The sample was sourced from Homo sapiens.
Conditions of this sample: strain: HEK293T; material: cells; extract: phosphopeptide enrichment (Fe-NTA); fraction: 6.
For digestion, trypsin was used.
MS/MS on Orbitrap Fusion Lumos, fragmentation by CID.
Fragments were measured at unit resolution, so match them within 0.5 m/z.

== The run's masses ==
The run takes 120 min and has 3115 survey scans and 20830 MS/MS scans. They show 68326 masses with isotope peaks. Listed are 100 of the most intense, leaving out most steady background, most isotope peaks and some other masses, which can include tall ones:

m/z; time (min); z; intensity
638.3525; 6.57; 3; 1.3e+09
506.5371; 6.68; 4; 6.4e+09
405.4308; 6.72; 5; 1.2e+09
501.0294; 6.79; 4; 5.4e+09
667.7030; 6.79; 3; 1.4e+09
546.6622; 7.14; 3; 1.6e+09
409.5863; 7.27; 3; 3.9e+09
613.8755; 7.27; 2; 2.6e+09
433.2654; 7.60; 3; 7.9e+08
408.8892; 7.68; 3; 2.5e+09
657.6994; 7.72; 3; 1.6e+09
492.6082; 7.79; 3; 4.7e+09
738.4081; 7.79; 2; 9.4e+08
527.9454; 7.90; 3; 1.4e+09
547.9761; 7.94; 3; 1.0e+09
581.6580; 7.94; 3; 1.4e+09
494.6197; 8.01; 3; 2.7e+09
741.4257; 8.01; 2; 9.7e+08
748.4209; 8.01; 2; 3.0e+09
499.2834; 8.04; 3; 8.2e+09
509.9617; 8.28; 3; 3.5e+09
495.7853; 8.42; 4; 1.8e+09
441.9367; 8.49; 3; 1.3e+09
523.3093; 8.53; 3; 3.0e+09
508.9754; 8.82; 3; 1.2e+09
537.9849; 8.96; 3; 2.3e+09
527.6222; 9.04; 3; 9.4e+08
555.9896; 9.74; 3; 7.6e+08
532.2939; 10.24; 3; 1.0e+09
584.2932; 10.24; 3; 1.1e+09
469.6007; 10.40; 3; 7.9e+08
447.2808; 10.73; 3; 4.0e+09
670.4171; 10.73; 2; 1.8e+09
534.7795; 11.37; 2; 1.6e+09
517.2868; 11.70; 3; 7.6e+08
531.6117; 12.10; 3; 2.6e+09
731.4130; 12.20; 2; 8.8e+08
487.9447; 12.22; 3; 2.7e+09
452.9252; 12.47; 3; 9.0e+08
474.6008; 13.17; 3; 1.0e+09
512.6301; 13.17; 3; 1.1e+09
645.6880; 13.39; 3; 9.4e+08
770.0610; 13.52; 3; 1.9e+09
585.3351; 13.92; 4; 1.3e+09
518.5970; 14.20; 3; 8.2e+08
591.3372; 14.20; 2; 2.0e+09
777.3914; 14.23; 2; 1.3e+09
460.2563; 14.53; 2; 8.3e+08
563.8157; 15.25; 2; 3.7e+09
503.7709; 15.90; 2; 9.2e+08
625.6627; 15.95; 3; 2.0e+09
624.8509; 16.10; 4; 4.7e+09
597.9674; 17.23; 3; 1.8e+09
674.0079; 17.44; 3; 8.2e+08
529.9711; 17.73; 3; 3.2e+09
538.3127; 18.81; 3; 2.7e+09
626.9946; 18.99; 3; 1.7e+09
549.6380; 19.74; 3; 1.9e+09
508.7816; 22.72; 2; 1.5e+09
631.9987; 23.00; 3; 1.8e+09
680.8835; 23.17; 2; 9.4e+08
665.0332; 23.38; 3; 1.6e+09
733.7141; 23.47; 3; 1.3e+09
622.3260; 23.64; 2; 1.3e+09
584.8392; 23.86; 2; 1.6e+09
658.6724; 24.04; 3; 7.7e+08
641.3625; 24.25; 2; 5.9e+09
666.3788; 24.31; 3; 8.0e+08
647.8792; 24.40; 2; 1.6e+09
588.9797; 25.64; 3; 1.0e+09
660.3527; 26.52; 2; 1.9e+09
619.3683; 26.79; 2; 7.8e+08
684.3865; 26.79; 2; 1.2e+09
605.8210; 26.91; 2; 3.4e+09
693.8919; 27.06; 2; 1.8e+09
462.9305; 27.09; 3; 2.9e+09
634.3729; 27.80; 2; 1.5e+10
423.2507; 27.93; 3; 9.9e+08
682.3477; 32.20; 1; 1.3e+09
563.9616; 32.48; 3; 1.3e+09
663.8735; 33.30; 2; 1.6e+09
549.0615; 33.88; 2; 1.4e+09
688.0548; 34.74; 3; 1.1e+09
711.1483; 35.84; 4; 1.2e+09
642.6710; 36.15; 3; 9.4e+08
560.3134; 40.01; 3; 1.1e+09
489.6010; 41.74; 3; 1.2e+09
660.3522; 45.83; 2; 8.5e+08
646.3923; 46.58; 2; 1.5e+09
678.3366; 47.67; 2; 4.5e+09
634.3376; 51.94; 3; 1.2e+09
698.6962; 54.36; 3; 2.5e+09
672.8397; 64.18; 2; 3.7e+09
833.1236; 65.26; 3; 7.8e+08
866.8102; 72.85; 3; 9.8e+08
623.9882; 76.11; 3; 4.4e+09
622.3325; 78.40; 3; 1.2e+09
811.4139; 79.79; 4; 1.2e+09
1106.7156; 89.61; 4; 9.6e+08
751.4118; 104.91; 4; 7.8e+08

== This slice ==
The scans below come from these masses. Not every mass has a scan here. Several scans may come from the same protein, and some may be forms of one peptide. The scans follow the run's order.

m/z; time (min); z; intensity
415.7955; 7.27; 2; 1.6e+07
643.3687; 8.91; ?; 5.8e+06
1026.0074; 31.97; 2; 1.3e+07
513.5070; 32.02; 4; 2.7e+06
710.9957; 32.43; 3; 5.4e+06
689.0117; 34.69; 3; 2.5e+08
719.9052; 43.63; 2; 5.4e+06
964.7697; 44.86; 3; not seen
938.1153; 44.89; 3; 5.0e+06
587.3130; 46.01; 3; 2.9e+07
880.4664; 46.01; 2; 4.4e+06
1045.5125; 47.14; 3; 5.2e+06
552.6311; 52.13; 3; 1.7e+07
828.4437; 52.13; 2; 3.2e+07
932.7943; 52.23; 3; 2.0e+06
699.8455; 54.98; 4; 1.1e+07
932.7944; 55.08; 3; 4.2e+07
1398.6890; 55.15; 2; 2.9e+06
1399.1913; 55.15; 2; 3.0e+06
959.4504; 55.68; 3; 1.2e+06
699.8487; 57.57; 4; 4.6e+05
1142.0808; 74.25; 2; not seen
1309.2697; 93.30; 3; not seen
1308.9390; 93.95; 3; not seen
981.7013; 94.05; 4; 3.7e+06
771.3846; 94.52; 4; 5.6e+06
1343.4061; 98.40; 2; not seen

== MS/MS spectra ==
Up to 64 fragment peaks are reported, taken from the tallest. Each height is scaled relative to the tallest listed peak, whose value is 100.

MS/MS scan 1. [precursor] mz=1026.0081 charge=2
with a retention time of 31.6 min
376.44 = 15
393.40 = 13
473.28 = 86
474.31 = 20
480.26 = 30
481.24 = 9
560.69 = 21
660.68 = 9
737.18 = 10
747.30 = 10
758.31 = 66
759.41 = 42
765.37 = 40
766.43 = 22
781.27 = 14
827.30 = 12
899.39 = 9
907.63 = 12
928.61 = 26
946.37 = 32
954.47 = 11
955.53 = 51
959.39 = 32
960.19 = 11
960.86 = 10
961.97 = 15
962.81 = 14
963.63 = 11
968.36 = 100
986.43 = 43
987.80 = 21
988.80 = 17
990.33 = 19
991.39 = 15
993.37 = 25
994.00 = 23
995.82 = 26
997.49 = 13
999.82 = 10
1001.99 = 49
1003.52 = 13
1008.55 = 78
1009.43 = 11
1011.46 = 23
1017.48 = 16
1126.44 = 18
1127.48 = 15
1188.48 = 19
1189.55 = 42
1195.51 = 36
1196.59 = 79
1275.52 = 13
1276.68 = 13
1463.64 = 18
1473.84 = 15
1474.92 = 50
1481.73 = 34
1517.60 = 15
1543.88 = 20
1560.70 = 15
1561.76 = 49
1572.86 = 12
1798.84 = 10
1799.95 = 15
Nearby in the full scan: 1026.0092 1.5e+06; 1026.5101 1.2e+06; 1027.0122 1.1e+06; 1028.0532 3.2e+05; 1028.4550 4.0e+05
Interpretation: [+229.1629]-YSPTSPTYS[+79.9663]PTSPK[+229.1629]
Estimated confidence: 98%
Protein: DNA-directed RNA polymerase II subunit RPB1 (POLR2A, P24928)
Identified fragments:
| m/z | ion |
|---|---|
| 473.28 | y2 |
| 758.31 | y5 |
| 1474.92 | y11 |
| 1189.55 | y8 |
| 759.41 | y5 isotope |
| 765.37 | b5 |
| 1195.51 | b9-H3PO4 |
| 480.26 | b2 |
| 766.43 | b5 isotope |
| 474.31 | y2 isotope |
| 1188.48 | y9-H3PO4 |
| 1126.44 | b8 |
| 1463.64 | a11 |
| 1127.48 | b8 isotope |
| 1473.84 | y12-H3PO4 |
| 1560.70 | b12-H2O or y13-H3PO4 |
| 1275.52 | b9-H2O |
| 747.30 | b5-H2O |
| 481.24 | b2 isotope |

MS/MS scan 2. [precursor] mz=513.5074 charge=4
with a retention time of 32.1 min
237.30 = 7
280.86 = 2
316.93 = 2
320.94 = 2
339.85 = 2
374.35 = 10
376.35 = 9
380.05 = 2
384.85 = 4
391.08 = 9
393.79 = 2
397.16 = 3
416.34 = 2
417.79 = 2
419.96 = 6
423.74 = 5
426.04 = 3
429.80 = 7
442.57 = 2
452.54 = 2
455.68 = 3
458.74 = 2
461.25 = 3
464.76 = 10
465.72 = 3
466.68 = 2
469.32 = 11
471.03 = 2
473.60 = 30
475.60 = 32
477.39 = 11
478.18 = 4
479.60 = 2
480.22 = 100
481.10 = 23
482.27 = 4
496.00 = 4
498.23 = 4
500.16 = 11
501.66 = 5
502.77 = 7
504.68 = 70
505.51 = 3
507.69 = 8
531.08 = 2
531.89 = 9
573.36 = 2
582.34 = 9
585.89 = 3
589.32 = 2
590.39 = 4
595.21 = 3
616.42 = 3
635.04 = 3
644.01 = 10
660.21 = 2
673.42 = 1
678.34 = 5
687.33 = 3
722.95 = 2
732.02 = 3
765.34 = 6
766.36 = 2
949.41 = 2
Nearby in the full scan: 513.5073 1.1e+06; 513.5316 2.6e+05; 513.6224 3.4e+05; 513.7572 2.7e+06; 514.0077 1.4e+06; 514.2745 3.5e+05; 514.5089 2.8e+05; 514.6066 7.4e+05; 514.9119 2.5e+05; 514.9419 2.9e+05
Interpretation: [+229.1629]-YSPTSPTYSPTS[+79.9663]PK[+229.1629]
Estimated confidence: 55%
Other candidates: [+229.1629]-YSPTSPTYS[+79.9663]PTSPK[+229.1629] [30%]; [+229.1629]-YSPTSPTYSPT[+79.9663]SPK[+229.1629] [5%]
These differ only in where the modification sits.
Protein: DNA-directed RNA polymerase II subunit RPB1 (POLR2A, P24928)
Identified fragments under the best match:
| m/z | ion |
|---|---|
| 480.22 | b2 |
| 481.10 | b2 isotope |
| 644.01 | y9^2 |
| 376.35 | y1 |
| 765.34 | b5 |
| 678.34 | b4 |
| 496.00 | y7-H3PO4^2 |
| 687.33 | y10^2 |
| 766.36 | b5 isotope |

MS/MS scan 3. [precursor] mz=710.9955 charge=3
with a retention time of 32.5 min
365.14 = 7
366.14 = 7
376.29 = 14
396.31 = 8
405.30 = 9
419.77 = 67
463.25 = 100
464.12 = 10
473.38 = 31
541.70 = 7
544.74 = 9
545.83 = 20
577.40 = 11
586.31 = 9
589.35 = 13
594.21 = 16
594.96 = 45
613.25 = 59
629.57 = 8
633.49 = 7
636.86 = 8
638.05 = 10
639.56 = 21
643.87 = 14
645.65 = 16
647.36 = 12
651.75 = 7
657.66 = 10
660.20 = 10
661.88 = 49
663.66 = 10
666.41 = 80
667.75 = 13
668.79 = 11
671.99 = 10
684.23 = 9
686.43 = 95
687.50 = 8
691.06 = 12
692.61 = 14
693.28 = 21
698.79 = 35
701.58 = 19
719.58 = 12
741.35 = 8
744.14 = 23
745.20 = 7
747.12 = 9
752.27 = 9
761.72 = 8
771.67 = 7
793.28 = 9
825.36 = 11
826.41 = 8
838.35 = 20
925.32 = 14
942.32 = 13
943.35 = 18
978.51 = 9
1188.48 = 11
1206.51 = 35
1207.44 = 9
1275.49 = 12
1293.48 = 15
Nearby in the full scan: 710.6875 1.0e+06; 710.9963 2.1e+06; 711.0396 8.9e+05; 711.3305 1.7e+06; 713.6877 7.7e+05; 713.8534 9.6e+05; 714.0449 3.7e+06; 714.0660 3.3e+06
Against scan 1, this peptide measures about 79.96 Da heavier. Recurring here: that scan's y2. Moved by the same mass: scan 1's b8 to 1206.51, y5 to 838.35.
Interpretation: [+229.1629]-YSPTS[+79.9663]PTYSPTS[+79.9663]PK[+229.1629]
Estimated confidence: 50%
Other candidates: [+229.1629]-YS[+79.9663]PTSPTYSPTS[+79.9663]PK[+229.1629] [20%]; [+229.1629]-YSPT[+79.9663]SPTYSPTS[+79.9663]PK[+229.1629] [5%]; [+229.1629]-YSPTS[+79.9663]PTYSPT[+79.9663]SPK[+229.1629] [5%]
These differ only in where the modification sits.
Protein: DNA-directed RNA polymerase II subunit RPB1 (POLR2A, P24928)
Identified fragments under the best match:
| m/z | ion |
|---|---|
| 463.25 | y6^2 |
| 419.77 | y5^2 |
| 1206.51 | b8 |
| 473.38 | y2 |
| 838.35 | y5 |
| 1293.48 | b9 |
| 643.87 | y9^2 |
| 376.29 | y1 |
| 925.32 | y6 |
| 942.32 | b6 |
| 1275.49 | b9-H2O |
| 647.36 | b9^2 |
| 1188.48 | b8-H2O |
| 577.40 | b3 |
| 1207.44 | b8 isotope |
| 544.74 | y7^2 |
| 741.35 | y4 |
| 365.14 | a1 |

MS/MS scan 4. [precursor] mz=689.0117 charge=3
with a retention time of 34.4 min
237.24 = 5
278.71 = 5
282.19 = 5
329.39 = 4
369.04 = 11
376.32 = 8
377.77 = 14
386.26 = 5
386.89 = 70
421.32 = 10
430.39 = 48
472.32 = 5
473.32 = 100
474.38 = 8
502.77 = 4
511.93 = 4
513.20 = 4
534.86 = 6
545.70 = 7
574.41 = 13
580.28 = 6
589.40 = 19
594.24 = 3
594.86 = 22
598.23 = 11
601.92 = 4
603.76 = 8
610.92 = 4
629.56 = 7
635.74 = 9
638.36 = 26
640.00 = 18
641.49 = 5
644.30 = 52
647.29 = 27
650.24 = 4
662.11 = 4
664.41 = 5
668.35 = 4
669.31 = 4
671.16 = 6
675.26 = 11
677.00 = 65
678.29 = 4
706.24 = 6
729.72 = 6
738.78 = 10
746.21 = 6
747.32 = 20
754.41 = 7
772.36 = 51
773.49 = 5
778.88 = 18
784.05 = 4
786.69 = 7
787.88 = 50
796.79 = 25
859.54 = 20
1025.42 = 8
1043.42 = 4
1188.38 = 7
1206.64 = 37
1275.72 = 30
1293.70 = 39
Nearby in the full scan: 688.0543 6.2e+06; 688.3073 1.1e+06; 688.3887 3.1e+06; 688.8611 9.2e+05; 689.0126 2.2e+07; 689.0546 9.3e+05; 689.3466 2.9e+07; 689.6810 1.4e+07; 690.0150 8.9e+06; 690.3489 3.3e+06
Interpretation: [+229.1629]-YSPTS[+79.9663]PTYSPTTPK[+229.1629]
Estimated confidence: 80%
Other candidates: [+229.1629]-YS[+79.9663]PTSPTYSPTTPK[+229.1629] [15%]
These differ only in where the modification sits.
Protein: DNA-directed RNA polymerase II subunit RPB1 (POLR2A, P24928)
Identified fragments under the best match:
| m/z | ion |
|---|---|
| 473.32 | y2 |
| 386.89 | y5^2 |
| 772.36 | y5 |
| 787.88 | b12-H2O^2 or y13-H3PO4^2 |
| 430.39 | y6^2 |
| 1293.70 | b9 |
| 1206.64 | b8 |
| 1275.72 | b9-H2O |
| 647.29 | b9^2 or b10-H3PO4^2 |
| 638.36 | b9-H2O^2 |
| 796.79 | b12^2 or b13-H3PO4^2 |
| 594.86 | b8-H2O^2 |
| 747.32 | b5-H3PO4 |
| 859.54 | y6 |
| 574.41 | y3 |
| 598.23 | b9-H3PO4^2 |
| 675.26 | y4 |
| 474.38 | y2 isotope |
| 603.76 | b8^2 |
| 1025.42 | b7-H2O |
| 376.32 | y1 |
| 754.41 | y5-H2O |
| 237.24 | y2^2 |
| 773.49 | y5 isotope |
| 610.92 | y9^2 |
| 1043.42 | b7 |
| 511.93 | y7^2 |
| 678.29 | b4 |

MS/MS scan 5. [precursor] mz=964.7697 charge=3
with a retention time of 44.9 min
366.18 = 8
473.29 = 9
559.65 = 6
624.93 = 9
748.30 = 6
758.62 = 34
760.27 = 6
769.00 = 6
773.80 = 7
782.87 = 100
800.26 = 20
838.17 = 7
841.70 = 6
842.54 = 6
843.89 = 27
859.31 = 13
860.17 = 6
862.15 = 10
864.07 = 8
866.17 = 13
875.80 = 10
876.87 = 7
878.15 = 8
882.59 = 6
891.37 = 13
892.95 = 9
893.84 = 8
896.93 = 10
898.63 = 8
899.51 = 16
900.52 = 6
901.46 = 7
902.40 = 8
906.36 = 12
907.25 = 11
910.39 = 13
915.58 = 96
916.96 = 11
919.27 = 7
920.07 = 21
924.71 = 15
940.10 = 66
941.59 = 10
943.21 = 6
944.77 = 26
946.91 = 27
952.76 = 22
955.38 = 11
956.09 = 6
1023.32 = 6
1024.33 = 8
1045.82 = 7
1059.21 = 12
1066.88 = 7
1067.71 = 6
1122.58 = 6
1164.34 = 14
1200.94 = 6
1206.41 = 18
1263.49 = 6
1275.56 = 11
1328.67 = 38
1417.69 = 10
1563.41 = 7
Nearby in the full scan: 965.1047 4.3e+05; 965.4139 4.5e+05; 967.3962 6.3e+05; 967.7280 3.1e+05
Interpretation: [+229.1629]-YTPTS[+79.9663]PSYSPSS[+79.9663]PEYTPTSPK[+229.1629]
Estimated confidence: 20%
Other candidates: [+229.1629]-YTPTS[+79.9663]PSYS[+79.9663]PSSPEYTPTSPK[+229.1629] [15%]; [+229.1629]-YT[+79.9663]PTSPSYSPSS[+79.9663]PEYTPTSPK[+229.1629] [10%]; [+229.1629]-YT[+79.9663]PTSPSYS[+79.9663]PSSPEYTPTSPK[+229.1629] [5%]
These differ only in where the modification sits.
Protein: DNA-directed RNA polymerase II subunit RPB1 (POLR2A, P24928), if the peptide is right
Identified fragments under the best match:
| m/z | ion |
|---|---|
| 758.62 | y5 |
| 843.89 | y13^2 |
| 920.07 | y15-H3PO4^2 |
| 800.26 | y12^2 |
| 1206.41 | b8 |
| 859.31 | b5 or y6 |
| 1275.56 | b9-H2O |
| 624.93 | y9^2 |
| 473.29 | y2 |
| 773.80 | b12-H3PO4^2 |

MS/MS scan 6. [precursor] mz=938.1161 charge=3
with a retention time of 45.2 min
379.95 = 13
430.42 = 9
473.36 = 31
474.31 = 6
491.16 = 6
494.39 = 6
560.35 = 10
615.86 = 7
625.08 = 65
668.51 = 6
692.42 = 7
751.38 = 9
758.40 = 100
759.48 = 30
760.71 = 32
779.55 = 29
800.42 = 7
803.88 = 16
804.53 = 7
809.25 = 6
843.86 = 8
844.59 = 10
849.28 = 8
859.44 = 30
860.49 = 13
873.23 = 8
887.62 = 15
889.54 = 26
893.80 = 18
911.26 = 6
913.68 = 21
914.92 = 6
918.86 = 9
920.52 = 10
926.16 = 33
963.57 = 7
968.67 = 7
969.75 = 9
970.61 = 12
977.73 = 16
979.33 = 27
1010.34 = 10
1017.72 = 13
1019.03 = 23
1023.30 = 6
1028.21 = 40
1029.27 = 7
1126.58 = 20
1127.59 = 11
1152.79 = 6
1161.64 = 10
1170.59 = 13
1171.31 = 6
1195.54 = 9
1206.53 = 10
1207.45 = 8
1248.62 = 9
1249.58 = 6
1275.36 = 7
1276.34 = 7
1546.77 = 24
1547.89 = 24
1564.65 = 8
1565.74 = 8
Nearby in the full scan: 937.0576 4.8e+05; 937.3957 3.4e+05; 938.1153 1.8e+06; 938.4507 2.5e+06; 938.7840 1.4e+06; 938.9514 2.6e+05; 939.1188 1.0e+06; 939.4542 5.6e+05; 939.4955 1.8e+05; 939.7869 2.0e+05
Interpretation: [+229.1629]-YTPTSPSYS[+79.9663]PSSPEYTPTSPK[+229.1629]
Estimated confidence: 60%
Other candidates: [+229.1629]-YTPTSPSYSPSS[+79.9663]PEYTPTSPK[+229.1629] [10%]; [+229.1629]-YTPTSPSYSPS[+79.9663]SPEYTPTSPK[+229.1629] [10%]; [+229.1629]-YTPTSPSY[+79.9663]SPSSPEYTPTSPK[+229.1629] [5%]
These differ only in where the modification sits.
Protein: DNA-directed RNA polymerase II subunit RPB1 (POLR2A, P24928)
Identified fragments under the best match:
| m/z | ion |
|---|---|
| 758.40 | y5 |
| 625.08 | y9^2 |
| 1028.21 | b16^2 |
| 760.71 | y12^2 |
| 473.36 | y2 |
| 759.48 | y5 isotope |
| 859.44 | y6 |
| 779.55 | b5 |
| 979.33 | b16-H3PO4^2 |
| 1547.89 | b12-H2O isotope |
| 1546.77 | b12-H2O |
| 1019.03 | b16-H2O^2 |
| 1126.58 | b8 |
| 977.73 | b15^2 |
| 860.49 | y6 isotope |
| 1017.72 | y16^2 |
| 379.95 | y5^2 |
| 1127.59 | b8 isotope |
| 560.35 | y3 |
| 1161.64 | b19-H2O^2 or y20-H3PO4^2 |
| 751.38 | y12-H2O^2 or a5 |
| 1248.62 | y9 |
| 1195.54 | b9-H3PO4 |
| 430.42 | y6^2 |
| 1565.74 | b12 isotope |
| 1564.65 | b12 |
| 843.86 | y13^2 |
| 692.42 | b4 |
| 963.57 | b7 |
| 668.51 | y10^2 |
| 474.31 | y2 isotope |
| 1249.58 | y9 isotope |
| 494.39 | b2 |

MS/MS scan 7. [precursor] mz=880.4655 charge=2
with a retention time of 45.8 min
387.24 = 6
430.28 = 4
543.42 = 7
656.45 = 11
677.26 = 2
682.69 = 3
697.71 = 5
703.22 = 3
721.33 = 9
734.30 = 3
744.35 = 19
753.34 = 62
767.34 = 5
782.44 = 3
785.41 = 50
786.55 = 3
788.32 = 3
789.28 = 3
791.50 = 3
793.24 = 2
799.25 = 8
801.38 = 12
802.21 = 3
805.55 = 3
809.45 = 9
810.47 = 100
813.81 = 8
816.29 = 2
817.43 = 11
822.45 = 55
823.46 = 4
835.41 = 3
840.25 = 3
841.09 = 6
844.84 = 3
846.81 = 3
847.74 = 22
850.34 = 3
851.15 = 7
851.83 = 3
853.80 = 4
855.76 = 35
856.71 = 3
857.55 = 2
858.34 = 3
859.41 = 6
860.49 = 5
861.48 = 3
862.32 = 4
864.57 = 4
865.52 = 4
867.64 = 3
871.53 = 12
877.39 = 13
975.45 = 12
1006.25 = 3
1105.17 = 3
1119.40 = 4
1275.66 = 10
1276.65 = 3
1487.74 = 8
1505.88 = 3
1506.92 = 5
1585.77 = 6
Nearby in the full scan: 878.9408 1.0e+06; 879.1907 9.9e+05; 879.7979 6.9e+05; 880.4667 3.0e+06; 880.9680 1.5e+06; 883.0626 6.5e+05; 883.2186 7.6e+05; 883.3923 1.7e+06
Interpretation: [+229.1629]-SLLLEPPRGT[+79.9663]PDR
Estimated confidence: 99%
Protein: Kelch-like protein 22 (KLHL22, Q53GT1)
Identified fragments:
| m/z | ion |
|---|---|
| 785.41 | b5 |
| 744.35 | b12-H3PO4^2 |
| 877.39 | y8-H3PO4 |
| 871.53 | parent-H2O^2 |
| 975.45 | y8 |
| 656.45 | b4 |
| 1275.66 | b10-H3PO4 |
| 1487.74 | b12-H3PO4 |
| 543.42 | b3 |
| 1585.77 | b12 |
| 387.24 | y3 |
| 430.28 | b2 |
| 864.57 | b6-H2O |
| 1276.65 | b10-H3PO4 isotope |
| 786.55 | b5 isotope |

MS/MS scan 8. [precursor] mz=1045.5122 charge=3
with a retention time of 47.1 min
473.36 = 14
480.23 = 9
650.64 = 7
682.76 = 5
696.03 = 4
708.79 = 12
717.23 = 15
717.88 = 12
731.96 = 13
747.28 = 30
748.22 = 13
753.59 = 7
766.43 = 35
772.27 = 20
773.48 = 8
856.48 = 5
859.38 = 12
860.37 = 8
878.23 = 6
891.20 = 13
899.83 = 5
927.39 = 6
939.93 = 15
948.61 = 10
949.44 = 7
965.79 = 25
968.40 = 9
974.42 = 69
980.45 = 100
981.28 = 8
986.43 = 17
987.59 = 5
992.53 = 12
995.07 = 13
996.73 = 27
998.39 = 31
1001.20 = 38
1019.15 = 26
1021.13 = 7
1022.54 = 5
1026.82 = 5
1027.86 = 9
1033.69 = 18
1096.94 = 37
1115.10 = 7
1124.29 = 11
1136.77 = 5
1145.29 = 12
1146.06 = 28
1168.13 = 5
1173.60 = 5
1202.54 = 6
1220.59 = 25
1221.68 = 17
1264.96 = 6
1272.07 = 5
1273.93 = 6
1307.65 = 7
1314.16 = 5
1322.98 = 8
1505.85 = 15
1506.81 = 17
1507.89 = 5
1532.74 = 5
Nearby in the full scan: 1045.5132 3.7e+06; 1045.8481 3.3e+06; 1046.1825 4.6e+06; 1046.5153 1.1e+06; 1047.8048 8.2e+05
Interpretation: [+229.1629]-YSPTS[+79.9663]PK[+229.1629]YS[+79.9663]PTSPTYSPTTPK[+229.1629]
Estimated confidence: 70%
Other candidates: [+229.1629]-YS[+79.9663]PTSPK[+229.1629]YS[+79.9663]PTSPTYSPTTPK[+229.1629] [15%]; [+229.1629]-YSPT[+79.9663]SPK[+229.1629]YS[+79.9663]PTSPTYSPTTPK[+229.1629] [10%]
These differ only in where the modification sits.
Protein: DNA-directed RNA polymerase II subunit RPB1 (POLR2A, P24928)
Identified fragments under the best match:
| m/z | ion |
|---|---|
| 1096.94 | y15^2 |
| 766.43 | b9-H3PO4^2 |
| 747.28 | b5-H3PO4 |
| 1146.06 | y16^2 |
| 1220.59 | y9 |
| 772.27 | y5 |
| 1506.81 | y12 isotope |
| 1221.68 | y9 isotope |
| 1505.85 | y12 |
| 473.36 | y2 |
| 731.96 | b8^2 or y15^3 |
| 748.22 | b5-H3PO4 isotope |
| 859.38 | y6 |
| 480.23 | b2 |
| 860.37 | y6 isotope |
| 753.59 | y12^2 |
| 1307.65 | y10 |
| 1202.54 | y9-H2O |
| 682.76 | b8-H3PO4^2 |
| 1272.07 | b18-H2O^2 |
| 1022.54 | y7 |
| 1136.77 | y16-H2O^2 |
| 696.03 | y11-H2O^2 |

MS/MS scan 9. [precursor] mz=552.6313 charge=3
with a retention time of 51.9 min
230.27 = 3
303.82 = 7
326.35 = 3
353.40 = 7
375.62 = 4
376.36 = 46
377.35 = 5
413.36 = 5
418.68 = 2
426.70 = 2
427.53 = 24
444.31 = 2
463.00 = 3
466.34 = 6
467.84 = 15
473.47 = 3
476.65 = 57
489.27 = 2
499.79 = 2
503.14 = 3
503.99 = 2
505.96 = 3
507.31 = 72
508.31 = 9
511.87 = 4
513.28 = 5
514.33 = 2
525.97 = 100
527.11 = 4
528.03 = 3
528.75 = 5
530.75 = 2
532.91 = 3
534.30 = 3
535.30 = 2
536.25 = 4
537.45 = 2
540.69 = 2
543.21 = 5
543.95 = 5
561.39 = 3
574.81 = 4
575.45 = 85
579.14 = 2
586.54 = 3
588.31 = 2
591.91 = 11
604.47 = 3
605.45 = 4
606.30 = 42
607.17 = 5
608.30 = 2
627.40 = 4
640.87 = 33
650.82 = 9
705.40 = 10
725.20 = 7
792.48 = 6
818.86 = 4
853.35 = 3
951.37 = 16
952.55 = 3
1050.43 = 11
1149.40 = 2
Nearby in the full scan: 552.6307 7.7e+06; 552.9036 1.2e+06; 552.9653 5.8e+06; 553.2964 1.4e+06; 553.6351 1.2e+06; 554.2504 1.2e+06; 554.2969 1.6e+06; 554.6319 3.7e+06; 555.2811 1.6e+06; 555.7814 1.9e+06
Interpretation: [+229.1629]-TIS[+79.9663]NPEVVMK[+229.1629]
Estimated confidence: 95%
Protein: Afadin (AFDN, P55196)
Identified fragments:
| m/z | ion |
|---|---|
| 525.97 | b7^2 |
| 575.45 | b8^2 |
| 507.31 | y2 |
| 476.65 | b6^2 or b7-H3PO4^2 |
| 376.36 | y1 |
| 606.30 | y3 |
| 640.87 | b9^2 |
| 427.53 | b6-H3PO4^2 |
| 951.37 | b6 |
| 1050.43 | b7 |
| 591.91 | b9-H3PO4^2 |
| 705.40 | y4 |
| 508.31 | y2 isotope |
| 725.20 | b4 |
| 466.34 | y6^2 |
| 607.17 | y3 isotope |
| 513.28 | b3-H3PO4 |
| 377.35 | y1 isotope |
| 627.40 | b4-H3PO4 |
| 853.35 | b6-H3PO4 |
| 588.31 | y3-H2O |
| 489.27 | y2-H2O |
| 444.31 | b2 |

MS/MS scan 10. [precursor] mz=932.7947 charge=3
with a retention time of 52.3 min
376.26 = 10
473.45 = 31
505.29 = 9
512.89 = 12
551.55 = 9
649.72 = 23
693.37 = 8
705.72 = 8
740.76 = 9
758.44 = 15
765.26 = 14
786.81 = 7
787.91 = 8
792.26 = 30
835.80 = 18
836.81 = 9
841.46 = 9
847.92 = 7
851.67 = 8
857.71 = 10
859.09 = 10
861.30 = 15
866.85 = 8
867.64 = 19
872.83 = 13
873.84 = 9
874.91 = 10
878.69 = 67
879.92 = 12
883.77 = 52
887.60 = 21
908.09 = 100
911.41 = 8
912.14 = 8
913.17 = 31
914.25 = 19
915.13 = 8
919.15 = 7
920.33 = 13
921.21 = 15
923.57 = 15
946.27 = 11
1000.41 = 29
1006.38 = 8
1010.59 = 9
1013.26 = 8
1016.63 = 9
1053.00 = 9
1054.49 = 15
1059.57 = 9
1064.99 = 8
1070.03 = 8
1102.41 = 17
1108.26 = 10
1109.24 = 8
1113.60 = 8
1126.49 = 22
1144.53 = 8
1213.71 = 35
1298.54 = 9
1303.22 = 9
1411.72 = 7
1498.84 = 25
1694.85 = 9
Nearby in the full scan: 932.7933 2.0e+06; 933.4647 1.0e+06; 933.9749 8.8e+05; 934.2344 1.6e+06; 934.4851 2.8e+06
Interpretation: [+229.1629]-YSPTSPTYSPTSPVYT[+79.9663]PTSPK[+229.1629]
Estimated confidence: 95%
Protein: DNA-directed RNA polymerase II subunit RPB1 (POLR2A, P24928)
Identified fragments:
| m/z | ion |
|---|---|
| 1213.71 | b9 |
| 473.45 | y2 |
| 792.26 | y12^2 |
| 1498.84 | b12 |
| 649.72 | y9^2 |
| 1126.49 | b8 |
| 835.80 | y13^2 |
| 1102.41 | y7 |
| 758.44 | y5 |
| 765.26 | b5 |
| 376.26 | y1 |
| 1298.54 | y9 |
| 1016.63 | y16^2 |
| 1694.85 | b14 |
| 841.46 | y6-H3PO4 |
| 1113.60 | b19-H3PO4^2 |
| 693.37 | y10^2 |
| 1070.03 | b18-H3PO4^2 |
| 1411.72 | b11 |
| 919.15 | y15-H3PO4^2 |
| 847.92 | b14^2 |
| 786.81 | y13-H3PO4^2 |

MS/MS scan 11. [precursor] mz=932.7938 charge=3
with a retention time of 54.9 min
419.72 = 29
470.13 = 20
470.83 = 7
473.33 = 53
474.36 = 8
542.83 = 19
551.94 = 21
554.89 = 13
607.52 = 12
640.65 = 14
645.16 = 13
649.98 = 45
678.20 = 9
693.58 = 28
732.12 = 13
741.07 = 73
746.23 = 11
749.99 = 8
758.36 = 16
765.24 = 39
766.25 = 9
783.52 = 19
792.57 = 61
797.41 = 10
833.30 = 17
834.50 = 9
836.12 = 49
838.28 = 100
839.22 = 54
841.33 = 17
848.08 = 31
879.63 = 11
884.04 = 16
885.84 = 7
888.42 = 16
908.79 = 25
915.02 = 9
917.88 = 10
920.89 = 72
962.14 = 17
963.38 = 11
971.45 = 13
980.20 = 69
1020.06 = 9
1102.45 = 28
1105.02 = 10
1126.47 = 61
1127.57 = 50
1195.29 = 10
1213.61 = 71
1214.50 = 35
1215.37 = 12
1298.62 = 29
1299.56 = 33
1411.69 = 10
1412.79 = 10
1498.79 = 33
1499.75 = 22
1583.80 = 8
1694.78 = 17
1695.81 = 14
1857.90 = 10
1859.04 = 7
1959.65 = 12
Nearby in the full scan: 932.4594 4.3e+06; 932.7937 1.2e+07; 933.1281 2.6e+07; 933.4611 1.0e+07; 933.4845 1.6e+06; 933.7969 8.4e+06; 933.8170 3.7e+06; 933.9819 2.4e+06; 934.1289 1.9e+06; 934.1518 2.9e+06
The same precursor as scan 10, but 3 min later. A modification may sit on another residue here, which would move the fragments between the two sites. Shared peaks include that scan's b14^2, y2, y7, y9, y9^2, y10^2, y12^2 and y13^2.
Interpretation: [+229.1629]-YSPTSPTYSPTSPVYTPTS[+79.9663]PK[+229.1629]
Estimated confidence: 95%
Protein: DNA-directed RNA polymerase II subunit RPB1 (POLR2A, P24928)
Identified fragments:
| m/z | ion |
|---|---|
| 838.28 | y5 |
| 741.07 | y4 or b12-H2O^2 |
| 1213.61 | b9 |
| 980.20 | b16^2 |
| 792.57 | y12^2 |
| 1126.47 | b8 |
| 839.22 | y5 isotope |
| 473.33 | y2 |
| 1127.57 | b8 isotope |
| 836.12 | y13^2 |
| 649.98 | y9^2 |
| 765.24 | b5 |
| 1214.50 | b9 isotope |
| 1498.79 | b12 |
| 848.08 | b14^2 |
| 1298.62 | y9 |
| 419.72 | y5^2 |
| 693.58 | y10^2 |
| 1102.45 | y7 |
| 1499.75 | b12 isotope |
| 551.94 | y7^2 |
| 470.13 | y6^2 |
| 783.52 | y12-H2O^2 |
| 1694.78 | b14 |
| 841.33 | y6-H3PO4 |
| 1695.81 | b14 isotope |
| 607.52 | b9^2 |
| 1411.69 | b11 |
| 1857.90 | b15 |
| 917.88 | y14^2 |
| 1412.79 | b11 isotope |
| 678.20 | b4 |
| 766.25 | b5 isotope |
| 474.36 | y2 isotope |
| 749.99 | b12^2 |
| 1583.80 | y12 |
| 1859.04 | b15 isotope |

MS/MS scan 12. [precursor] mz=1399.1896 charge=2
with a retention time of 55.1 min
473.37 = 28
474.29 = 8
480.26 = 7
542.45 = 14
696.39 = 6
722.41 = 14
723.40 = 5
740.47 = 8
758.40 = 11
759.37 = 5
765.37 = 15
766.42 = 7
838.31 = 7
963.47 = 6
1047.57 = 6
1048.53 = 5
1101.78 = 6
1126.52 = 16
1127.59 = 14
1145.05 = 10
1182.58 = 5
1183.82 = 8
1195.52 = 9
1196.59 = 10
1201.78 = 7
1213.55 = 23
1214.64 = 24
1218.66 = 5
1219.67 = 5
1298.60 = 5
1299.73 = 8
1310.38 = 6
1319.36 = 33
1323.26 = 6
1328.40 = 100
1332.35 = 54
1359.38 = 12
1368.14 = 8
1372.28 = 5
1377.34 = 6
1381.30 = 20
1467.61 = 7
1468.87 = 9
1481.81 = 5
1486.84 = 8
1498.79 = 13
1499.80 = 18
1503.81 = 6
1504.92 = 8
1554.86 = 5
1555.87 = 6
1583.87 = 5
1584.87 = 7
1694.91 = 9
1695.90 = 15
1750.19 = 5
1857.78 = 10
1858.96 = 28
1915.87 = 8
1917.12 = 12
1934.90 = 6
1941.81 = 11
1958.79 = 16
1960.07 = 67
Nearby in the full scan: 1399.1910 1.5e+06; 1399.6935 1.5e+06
Interpretation: [+229.1629]-YSPTSPTYSPTSPVYTPTS[+79.9663]PK[+229.1629] with an M+1 precursor
Estimated confidence: 90%
Other candidates: [+229.1629]-YSPTSPTYSPTSPVYTPT[+79.9663]SPK[+229.1629] with an M+1 precursor [5%]
These differ only in where the modification sits.
Protein: DNA-directed RNA polymerase II subunit RPB1 (POLR2A, P24928)
Identified fragments under the best match:
| m/z | ion |
|---|---|
| 473.37 | y2 |
| 1213.55 | b9 |
| 1126.52 | b8 |
| 1958.79 | b16 |
| 765.37 | b5 |
| 542.45 | y3-H3PO4 |
| 1127.59 | b8 isotope |
| 1498.79 | b12 |
| 1857.78 | b15 |
| 1694.91 | b14 |
| 1195.52 | b9-H2O |
| 474.29 | y2 isotope |
| 1486.84 | y11 |
| 740.47 | y5-H3PO4 |
| 838.31 | y5 |
| 1201.78 | y8 |
| 480.26 | b2 |
| 766.42 | b5 isotope |
| 1934.90 | y15 |
| 963.47 | b7 |
| 1583.87 | y12 |
| 1298.60 | y9 |

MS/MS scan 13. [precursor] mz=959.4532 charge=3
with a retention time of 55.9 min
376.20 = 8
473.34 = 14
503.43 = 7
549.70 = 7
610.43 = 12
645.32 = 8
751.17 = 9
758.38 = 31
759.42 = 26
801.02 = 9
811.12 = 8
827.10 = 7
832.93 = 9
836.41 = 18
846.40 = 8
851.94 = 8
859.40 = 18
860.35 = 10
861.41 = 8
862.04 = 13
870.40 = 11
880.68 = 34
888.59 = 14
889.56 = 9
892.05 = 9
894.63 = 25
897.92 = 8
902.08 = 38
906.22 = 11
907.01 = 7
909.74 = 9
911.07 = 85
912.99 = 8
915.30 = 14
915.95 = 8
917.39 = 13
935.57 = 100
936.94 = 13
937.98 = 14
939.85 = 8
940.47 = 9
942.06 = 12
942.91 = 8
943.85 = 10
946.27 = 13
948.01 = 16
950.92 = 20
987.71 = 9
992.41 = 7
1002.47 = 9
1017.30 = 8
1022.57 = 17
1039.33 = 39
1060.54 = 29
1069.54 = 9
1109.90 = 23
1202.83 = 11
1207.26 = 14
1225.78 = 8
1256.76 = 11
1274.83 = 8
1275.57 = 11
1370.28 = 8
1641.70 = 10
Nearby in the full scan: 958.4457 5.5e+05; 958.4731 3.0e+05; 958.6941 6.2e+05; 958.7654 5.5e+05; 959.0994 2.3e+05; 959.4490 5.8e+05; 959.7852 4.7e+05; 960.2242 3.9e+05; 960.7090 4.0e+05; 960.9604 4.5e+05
Interpretation: [+229.1629]-YSPTS[+79.9663]PTYSPTS[+79.9663]PVYTPTSPK[+229.1629]
Estimated confidence: 20%
Other candidates: [+229.1629]-YSPTS[+79.9663]PTYS[+79.9663]PTSPVYTPTSPK[+229.1629] [15%]; [+229.1629]-YS[+79.9663]PTSPTYSPTS[+79.9663]PVYTPTSPK[+229.1629] [10%]; [+229.1629]-YS[+79.9663]PTSPTYS[+79.9663]PTSPVYTPTSPK[+229.1629] [10%]
These differ only in where the modification sits.
Protein: DNA-directed RNA polymerase II subunit RPB1 (POLR2A, P24928), if the peptide is right
Identified fragments under the best match:
| m/z | ion |
|---|---|
| 758.38 | y5 |
| 1109.90 | b18-H3PO4^2 |
| 836.41 | y13^2 |
| 859.40 | y6 |
| 1022.57 | y7 |
| 473.34 | y2 |
| 917.39 | y14^2 |
| 1202.83 | b19^2 |
| 1275.57 | b9-H2O |
| 860.35 | y6 isotope |
| 376.20 | y1 |

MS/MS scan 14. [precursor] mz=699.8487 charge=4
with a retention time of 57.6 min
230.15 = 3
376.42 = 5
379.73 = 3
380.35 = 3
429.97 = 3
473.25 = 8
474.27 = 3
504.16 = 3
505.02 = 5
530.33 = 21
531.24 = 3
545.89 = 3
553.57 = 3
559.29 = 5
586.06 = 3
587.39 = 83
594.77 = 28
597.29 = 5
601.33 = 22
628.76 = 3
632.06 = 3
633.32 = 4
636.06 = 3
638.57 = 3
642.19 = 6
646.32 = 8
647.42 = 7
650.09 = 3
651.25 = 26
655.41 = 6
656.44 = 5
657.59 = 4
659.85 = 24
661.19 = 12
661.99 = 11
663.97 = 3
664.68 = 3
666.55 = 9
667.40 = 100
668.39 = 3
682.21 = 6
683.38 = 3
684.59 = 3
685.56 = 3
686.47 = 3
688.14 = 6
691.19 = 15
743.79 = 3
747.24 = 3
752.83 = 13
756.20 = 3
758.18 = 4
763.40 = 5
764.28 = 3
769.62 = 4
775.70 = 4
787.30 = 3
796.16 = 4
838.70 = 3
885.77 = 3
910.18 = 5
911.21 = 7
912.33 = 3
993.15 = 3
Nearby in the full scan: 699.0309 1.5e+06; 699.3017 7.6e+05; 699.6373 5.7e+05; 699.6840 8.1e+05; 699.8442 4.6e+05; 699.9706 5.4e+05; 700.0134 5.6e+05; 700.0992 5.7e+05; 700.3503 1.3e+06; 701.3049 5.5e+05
Interpretation: [+229.1629]-YS[+79.9663]PTSPTYSPTSPVYTPTSPK[+229.1629]
Estimated confidence: 20%
Other candidates: [+229.1629]-YSPTS[+79.9663]PTYSPTSPVYTPTSPK[+229.1629] [15%]; [+229.1629]-YSPTSPTYSPTSPVYT[+79.9663]PTSPK[+229.1629] [15%]; [+229.1629]-YSPTSPTYSPTS[+79.9663]PVYTPTSPK[+229.1629] [10%]
These differ only in where the modification sits.
Protein: DNA-directed RNA polymerase II subunit RPB1 (POLR2A, P24928), if the peptide is right
Identified fragments under the best match:
| m/z | ion |
|---|---|
| 752.83 | y12^2 |
| 661.19 | y4 |
| 559.29 | b3-H3PO4 |
| 376.42 | y1 |

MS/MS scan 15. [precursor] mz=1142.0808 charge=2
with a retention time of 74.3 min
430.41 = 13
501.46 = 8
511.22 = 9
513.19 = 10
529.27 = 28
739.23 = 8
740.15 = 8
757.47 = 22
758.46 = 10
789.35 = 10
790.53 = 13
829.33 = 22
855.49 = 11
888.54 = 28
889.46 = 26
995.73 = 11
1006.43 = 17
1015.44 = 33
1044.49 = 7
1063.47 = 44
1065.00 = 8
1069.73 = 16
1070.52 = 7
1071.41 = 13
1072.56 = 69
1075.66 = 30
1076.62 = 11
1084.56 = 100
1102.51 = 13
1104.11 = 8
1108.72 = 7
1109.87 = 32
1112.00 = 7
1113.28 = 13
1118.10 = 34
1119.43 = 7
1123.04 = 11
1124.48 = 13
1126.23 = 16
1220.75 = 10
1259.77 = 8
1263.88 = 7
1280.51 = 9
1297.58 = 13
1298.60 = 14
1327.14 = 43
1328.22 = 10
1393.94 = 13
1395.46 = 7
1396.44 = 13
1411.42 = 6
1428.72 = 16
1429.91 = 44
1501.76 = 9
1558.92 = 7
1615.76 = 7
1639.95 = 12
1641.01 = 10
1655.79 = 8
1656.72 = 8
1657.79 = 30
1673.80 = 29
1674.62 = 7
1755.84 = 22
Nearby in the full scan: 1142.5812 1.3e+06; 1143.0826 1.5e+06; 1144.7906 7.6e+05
Interpretation: [+229.1629]-LSVPYVPQVTDEDRLS[+79.9663]R
Estimated confidence: 95%
Protein: Protein EFR3 homolog A (EFR3A, Q14156)
Identified fragments:
| m/z | ion |
|---|---|
| 1072.56 | y9-H3PO4 |
| 1657.79 | y13 |
| 529.27 | b3 |
| 888.54 | b6 |
| 757.47 | y6-H3PO4 |
| 1755.84 | y15-H3PO4 |
| 829.33 | y13^2 |
| 1428.72 | b11 |
| 1298.60 | y10 |
| 1071.41 | y8 |
| 1297.58 | y11-H3PO4 |
| 430.41 | b2 |
| 855.49 | y6 |
| 513.19 | y4-H3PO4 |
| 789.35 | b5 |
| 758.46 | y6-H3PO4 isotope |
| 511.22 | b3-H2O |
| 1280.51 | y10-H2O |
| 501.46 | a3 |
| 1655.79 | b13-NH3 |

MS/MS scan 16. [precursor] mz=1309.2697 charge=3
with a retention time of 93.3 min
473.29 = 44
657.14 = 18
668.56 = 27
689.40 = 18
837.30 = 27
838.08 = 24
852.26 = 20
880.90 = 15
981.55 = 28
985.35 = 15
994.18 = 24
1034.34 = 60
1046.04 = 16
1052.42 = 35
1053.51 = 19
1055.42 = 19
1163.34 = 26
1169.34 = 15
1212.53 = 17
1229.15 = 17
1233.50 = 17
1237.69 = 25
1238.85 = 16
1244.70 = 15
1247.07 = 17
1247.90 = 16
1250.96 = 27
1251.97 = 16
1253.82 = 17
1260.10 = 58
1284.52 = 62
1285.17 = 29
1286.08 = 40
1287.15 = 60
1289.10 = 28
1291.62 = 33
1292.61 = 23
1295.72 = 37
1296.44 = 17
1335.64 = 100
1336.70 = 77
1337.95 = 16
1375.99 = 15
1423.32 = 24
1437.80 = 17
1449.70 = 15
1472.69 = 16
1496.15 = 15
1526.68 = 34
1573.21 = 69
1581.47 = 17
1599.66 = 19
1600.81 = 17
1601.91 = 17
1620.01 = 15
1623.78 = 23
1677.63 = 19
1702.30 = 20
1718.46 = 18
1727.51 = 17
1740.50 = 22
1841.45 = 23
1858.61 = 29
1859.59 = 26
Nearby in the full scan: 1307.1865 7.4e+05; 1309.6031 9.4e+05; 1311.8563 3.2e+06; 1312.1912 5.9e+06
Interpretation: [+229.1629]-SEGFELYNNSTQN[+0.9840]GSPES[+79.9663]PQLPWAEYSEPK[+229.1629] with an M+1 precursor
Estimated confidence: 55%
Other candidates: [+229.1629]-SEGFELYNN[+0.9840]STQNGSPES[+79.9663]PQLPWAEYSEPK[+229.1629] with an M+1 precursor [20%]; [+229.1629]-SEGFELYN[+0.9840]NSTQNGSPES[+79.9663]PQLPWAEYSEPK[+229.1629] with an M+1 precursor [5%]
Protein: Afadin (AFDN, P55196), if the peptide is right
Identified fragments under the best match:
| m/z | ion |
|---|---|
| 1335.64 | y9 |
| 1336.70 | y9 isotope |
| 1034.34 | y15^2 |
| 473.29 | y2 |
| 1295.72 | b21^2 |
| 1052.42 | y7 |
| 1858.61 | b15 |
| 981.55 | y6 |
| 668.56 | y9^2 |
| 1163.34 | y18^2 |
| 1859.59 | b15 isotope |
| 1740.50 | y28^2 |
| 852.26 | y5 |
| 1055.42 | b7 |
| 1677.63 | b28-H3PO4^2 |
| 1599.66 | b12 |
| 1053.51 | y7 isotope |
| 689.40 | y4 |
| 1600.81 | b12 isotope |
| 1229.15 | y20-H3PO4^2 |
| 1247.07 | b21-H3PO4^2 |
| 1472.69 | b24^2 |
| 1169.34 | b8 |
| 985.35 | y14^2 or y15-H3PO4^2 |

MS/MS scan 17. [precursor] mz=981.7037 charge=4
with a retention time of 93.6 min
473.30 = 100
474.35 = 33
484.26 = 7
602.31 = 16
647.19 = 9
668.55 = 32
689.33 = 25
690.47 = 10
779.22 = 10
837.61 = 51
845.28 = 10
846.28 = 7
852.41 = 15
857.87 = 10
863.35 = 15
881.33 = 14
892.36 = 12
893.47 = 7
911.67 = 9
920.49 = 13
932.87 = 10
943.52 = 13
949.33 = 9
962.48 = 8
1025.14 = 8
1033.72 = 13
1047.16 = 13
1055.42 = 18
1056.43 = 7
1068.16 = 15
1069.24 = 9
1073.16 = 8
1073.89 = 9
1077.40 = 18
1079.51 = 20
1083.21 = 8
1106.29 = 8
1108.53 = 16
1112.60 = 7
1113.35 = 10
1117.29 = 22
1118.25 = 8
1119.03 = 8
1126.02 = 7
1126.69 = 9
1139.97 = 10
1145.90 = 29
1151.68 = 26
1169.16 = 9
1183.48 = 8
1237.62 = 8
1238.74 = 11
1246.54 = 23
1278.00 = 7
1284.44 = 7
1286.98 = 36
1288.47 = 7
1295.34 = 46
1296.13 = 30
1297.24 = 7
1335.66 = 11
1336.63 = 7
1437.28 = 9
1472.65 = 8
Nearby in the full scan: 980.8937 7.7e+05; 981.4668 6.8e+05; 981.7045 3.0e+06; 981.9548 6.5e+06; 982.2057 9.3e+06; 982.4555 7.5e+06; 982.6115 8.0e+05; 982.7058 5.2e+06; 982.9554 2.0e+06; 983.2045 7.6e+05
Interpretation: [+229.1629]-SEGFELYNNSTQNGS[+79.9663]PESPQLPWAEYSEPK[+229.1629]
Estimated confidence: 60%
Other candidates: [+229.1629]-SEGFELYNNS[+79.9663]TQNGSPESPQLPWAEYSEPK[+229.1629] [20%]; [+229.1629]-SEGFELYNNSTQNGSPES[+79.9663]PQLPWAEYSEPK[+229.1629] [15%]; [+229.1629]-SEGFELYNNST[+79.9663]QNGSPESPQLPWAEYSEPK[+229.1629] [5%]
These differ only in where the modification sits.
Protein: Afadin (AFDN, P55196)
Identified fragments under the best match:
| m/z | ion |
|---|---|
| 473.30 | y2 |
| 837.61 | y12^2 |
| 1295.34 | b21^2 |
| 474.35 | y2 isotope |
| 668.55 | y9^2 |
| 689.33 | y4 |
| 1246.54 | b21-H3PO4^2 |
| 1077.40 | y16^2 or b18-H3PO4^2 |
| 1055.42 | b7 |
| 602.31 | y3 |
| 852.41 | y5 |
| 1033.72 | b17-H3PO4^2 |
| 920.49 | b15-H3PO4^2 |
| 892.36 | b6 |
| 1335.66 | y9 |
| 1238.74 | b20^2 or y8 |
| 690.47 | y4 isotope |
| 779.22 | b5 |
| 1472.65 | b24^2 |
| 1106.29 | y17^2 |
| 893.47 | b6 isotope |
| 1336.63 | y9 isotope |
| 1056.43 | b7 isotope |
| 1278.00 | y20^2 |

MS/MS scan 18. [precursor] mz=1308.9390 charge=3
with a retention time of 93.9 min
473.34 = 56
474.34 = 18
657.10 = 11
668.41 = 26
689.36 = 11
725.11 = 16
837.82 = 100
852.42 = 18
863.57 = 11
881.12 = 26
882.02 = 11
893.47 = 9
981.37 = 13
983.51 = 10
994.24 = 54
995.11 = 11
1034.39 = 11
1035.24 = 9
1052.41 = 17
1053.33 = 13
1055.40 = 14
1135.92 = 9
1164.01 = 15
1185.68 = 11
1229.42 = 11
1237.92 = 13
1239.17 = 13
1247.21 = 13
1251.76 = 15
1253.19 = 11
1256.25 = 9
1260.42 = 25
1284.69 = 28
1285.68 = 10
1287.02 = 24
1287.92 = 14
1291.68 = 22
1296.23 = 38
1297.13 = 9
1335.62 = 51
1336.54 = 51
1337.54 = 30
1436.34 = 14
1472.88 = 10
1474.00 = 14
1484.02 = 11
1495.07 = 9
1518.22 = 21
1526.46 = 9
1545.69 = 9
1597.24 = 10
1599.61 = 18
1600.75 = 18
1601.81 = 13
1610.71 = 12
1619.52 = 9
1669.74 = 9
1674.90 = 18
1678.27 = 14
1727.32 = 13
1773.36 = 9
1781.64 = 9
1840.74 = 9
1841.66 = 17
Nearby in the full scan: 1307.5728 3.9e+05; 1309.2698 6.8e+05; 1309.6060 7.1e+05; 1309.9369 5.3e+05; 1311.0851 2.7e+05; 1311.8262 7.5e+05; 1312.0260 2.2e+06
Interpretation: [+229.1629]-SEGFELYNNSTQNGS[+79.9663]PESPQLPWAEYSEPK[+229.1629] with an M+1 precursor
Estimated confidence: 50%
Other candidates: [+229.1629]-SEGFELYNNS[+79.9663]TQNGSPESPQLPWAEYSEPK[+229.1629] with an M+1 precursor [15%]; [+229.1629]-SEGFELYNNST[+79.9663]QNGSPESPQLPWAEYSEPK[+229.1629] with an M+1 precursor [5%]
These differ only in where the modification sits.
Protein: Afadin (AFDN, P55196), if the peptide is right
Identified fragments under the best match:
| m/z | ion |
|---|---|
| 837.82 | y12^2 |
| 473.34 | y2 |
| 994.24 | y15^2 |
| 1335.62 | y9 |
| 1336.54 | y9 isotope |
| 668.41 | y9^2 |
| 881.12 | y13^2 |
| 1600.75 | b12 isotope |
| 852.42 | y5 |
| 1599.61 | b12 |
| 474.34 | y2 isotope |
| 1052.41 | y7 |
| 725.11 | y10^2 |
| 1055.40 | b7 |
| 981.37 | y6 |
| 1053.33 | y7 isotope |
| 689.36 | y4 |
| 1034.39 | y7-H2O |

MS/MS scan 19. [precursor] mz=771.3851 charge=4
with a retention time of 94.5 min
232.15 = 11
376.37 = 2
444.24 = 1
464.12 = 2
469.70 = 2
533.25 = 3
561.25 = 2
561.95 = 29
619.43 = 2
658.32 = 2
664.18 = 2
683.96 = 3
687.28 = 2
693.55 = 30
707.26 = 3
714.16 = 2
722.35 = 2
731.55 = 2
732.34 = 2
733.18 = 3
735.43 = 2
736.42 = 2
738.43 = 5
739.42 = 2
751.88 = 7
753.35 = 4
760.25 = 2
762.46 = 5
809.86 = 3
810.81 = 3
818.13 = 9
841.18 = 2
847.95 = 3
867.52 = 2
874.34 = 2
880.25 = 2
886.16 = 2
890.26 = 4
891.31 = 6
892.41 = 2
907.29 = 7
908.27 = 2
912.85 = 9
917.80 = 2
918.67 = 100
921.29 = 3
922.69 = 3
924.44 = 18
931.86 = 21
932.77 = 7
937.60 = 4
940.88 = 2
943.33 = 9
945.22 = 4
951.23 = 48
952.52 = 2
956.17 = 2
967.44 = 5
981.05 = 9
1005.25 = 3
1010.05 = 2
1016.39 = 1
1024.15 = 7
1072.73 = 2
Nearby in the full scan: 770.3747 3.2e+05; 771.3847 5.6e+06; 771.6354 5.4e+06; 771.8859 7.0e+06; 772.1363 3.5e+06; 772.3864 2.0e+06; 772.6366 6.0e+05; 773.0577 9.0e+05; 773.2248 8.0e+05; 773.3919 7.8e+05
Interpretation: [+229.1629]-SFS[+79.9663]MQDLTLIRDEDALPLQRPDGR
Estimated confidence: 80%
Other candidates: [+229.1629]-S[+79.9663]FSMQDLTLIRDEDALPLQRPDGR [20%]
These differ only in where the modification sits.
Protein: Receptor expression-enhancing protein 2 (REEP2, Q9BRK0)
Identified fragments under the best match:
| m/z | ion |
|---|---|
| 918.67 | b22-H3PO4^3 |
| 951.23 | b22^3 |
| 693.55 | y18^3 |
| 561.95 | y10^2 |
| 931.86 | b14-H3PO4^2 |
| 232.15 | y2 |
| 818.13 | y21^3 |
| 912.85 | b21^3 |
| 981.05 | b14^2 |
| 907.29 | b6-H3PO4 |
| 1024.15 | b16-H3PO4^2 |
| 967.44 | b15-H3PO4^2 |
| 762.46 | b4 |
| 890.26 | b5 |
| 1005.25 | b6 |
| 809.86 | b12-H3PO4^2 |
| 683.96 | y12^2 |
| 533.25 | b3-H3PO4 |
| 908.27 | b6-H3PO4 isotope |
| 874.34 | b13-H3PO4^2 |

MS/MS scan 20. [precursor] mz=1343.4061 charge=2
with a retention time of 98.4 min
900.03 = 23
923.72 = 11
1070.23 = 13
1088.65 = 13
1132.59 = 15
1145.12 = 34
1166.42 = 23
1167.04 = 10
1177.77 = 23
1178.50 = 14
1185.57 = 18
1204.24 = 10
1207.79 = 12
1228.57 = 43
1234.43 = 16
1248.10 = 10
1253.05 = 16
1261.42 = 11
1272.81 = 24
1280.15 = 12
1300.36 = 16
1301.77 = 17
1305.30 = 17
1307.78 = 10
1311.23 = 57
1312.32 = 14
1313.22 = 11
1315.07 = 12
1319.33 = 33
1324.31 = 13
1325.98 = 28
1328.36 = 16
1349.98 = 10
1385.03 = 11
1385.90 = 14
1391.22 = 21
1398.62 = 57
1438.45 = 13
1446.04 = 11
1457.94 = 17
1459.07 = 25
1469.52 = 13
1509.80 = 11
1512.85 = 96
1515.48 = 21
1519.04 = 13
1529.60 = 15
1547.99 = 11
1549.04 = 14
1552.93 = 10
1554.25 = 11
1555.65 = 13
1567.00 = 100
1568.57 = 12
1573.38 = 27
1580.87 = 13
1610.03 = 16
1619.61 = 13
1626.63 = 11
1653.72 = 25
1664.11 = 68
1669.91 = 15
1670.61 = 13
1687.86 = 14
Interpretation: no peptide assigned

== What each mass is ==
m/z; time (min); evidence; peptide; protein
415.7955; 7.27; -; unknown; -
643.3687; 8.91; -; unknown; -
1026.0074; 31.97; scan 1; [+229.1629]-YSPTSPTYS[+79.9663]PTSPK[+229.1629]; POLR2A
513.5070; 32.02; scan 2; [+229.1629]-YSPTSPTYSPTS[+79.9663]PK[+229.1629] (site uncertain); POLR2A
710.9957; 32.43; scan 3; [+229.1629]-YSPTS[+79.9663]PTYSPTS[+79.9663]PK[+229.1629] (site uncertain); POLR2A
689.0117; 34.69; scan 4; [+229.1629]-YSPTS[+79.9663]PTYSPTTPK[+229.1629] (site uncertain); POLR2A
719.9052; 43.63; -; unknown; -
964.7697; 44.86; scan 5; [+229.1629]-YTPTS[+79.9663]PSYSPSS[+79.9663]PEYTPTSPK[+229.1629] (only a guess); POLR2A, if the peptide is right
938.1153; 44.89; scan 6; [+229.1629]-YTPTSPSYS[+79.9663]PSSPEYTPTSPK[+229.1629] (site uncertain); POLR2A
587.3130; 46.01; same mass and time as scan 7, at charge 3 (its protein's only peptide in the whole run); [+229.1629]-SLLLEPPRGT[+79.9663]PDR; KLHL22 (rests on one peptide)
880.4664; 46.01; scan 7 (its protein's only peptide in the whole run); [+229.1629]-SLLLEPPRGT[+79.9663]PDR; KLHL22 (rests on one peptide)
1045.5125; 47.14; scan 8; [+229.1629]-YSPTS[+79.9663]PK[+229.1629]YS[+79.9663]PTSPTYSPTTPK[+229.1629] (site uncertain); POLR2A
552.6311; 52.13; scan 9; [+229.1629]-TIS[+79.9663]NPEVVMK[+229.1629]; AFDN
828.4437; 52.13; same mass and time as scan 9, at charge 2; [+229.1629]-TIS[+79.9663]NPEVVMK[+229.1629]; AFDN
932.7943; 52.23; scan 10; [+229.1629]-YSPTSPTYSPTSPVYT[+79.9663]PTSPK[+229.1629]; POLR2A
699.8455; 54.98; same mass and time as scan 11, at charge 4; [+229.1629]-YSPTSPTYSPTSPVYTPTS[+79.9663]PK[+229.1629]; POLR2A
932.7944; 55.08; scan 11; [+229.1629]-YSPTSPTYSPTSPVYTPTS[+79.9663]PK[+229.1629]; POLR2A
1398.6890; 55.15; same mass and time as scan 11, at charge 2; [+229.1629]-YSPTSPTYSPTSPVYTPTS[+79.9663]PK[+229.1629]; POLR2A
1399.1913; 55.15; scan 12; [+229.1629]-YSPTSPTYSPTSPVYTPTS[+79.9663]PK[+229.1629] with an M+1 precursor (site uncertain); POLR2A
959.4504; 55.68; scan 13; [+229.1629]-YSPTS[+79.9663]PTYSPTS[+79.9663]PVYTPTSPK[+229.1629] (only a guess); POLR2A, if the peptide is right
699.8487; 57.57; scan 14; [+229.1629]-YS[+79.9663]PTSPTYSPTSPVYTPTSPK[+229.1629] (only a guess); POLR2A, if the peptide is right
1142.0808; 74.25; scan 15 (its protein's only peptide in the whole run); [+229.1629]-LSVPYVPQVTDEDRLS[+79.9663]R; EFR3A (rests on one peptide)
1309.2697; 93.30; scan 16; [+229.1629]-SEGFELYNNSTQN[+0.9840]GSPES[+79.9663]PQLPWAEYSEPK[+229.1629] with an M+1 precursor (uncertain); AFDN, if the peptide is right
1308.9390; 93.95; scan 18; [+229.1629]-SEGFELYNNSTQNGS[+79.9663]PESPQLPWAEYSEPK[+229.1629] with an M+1 precursor (only a guess); AFDN, if the peptide is right
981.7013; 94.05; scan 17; [+229.1629]-SEGFELYNNSTQNGS[+79.9663]PESPQLPWAEYSEPK[+229.1629] (site uncertain); AFDN
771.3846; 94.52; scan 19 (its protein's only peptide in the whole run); [+229.1629]-SFS[+79.9663]MQDLTLIRDEDALPLQRPDGR (site uncertain); REEP2 (rests on one peptide)
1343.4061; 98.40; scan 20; unknown; -

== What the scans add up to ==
- Scans 1, 2, 3, 4, 6, 8, 10, 11 and 12: 5 peptides of DNA-directed RNA polymerase II subunit RPB1 (POLR2A, P24928). These scans cover residues 1839-1859 and 1867-1922 of its 1970 residues. Scans 5, 13 and 14 may belong here too.
- Scans 9 and 17: 2 peptides of Afadin (AFDN, P55196). These scans cover residues 214-223 and 1126-1155 of its 1824 residues. Scans 16 and 18 may belong here too.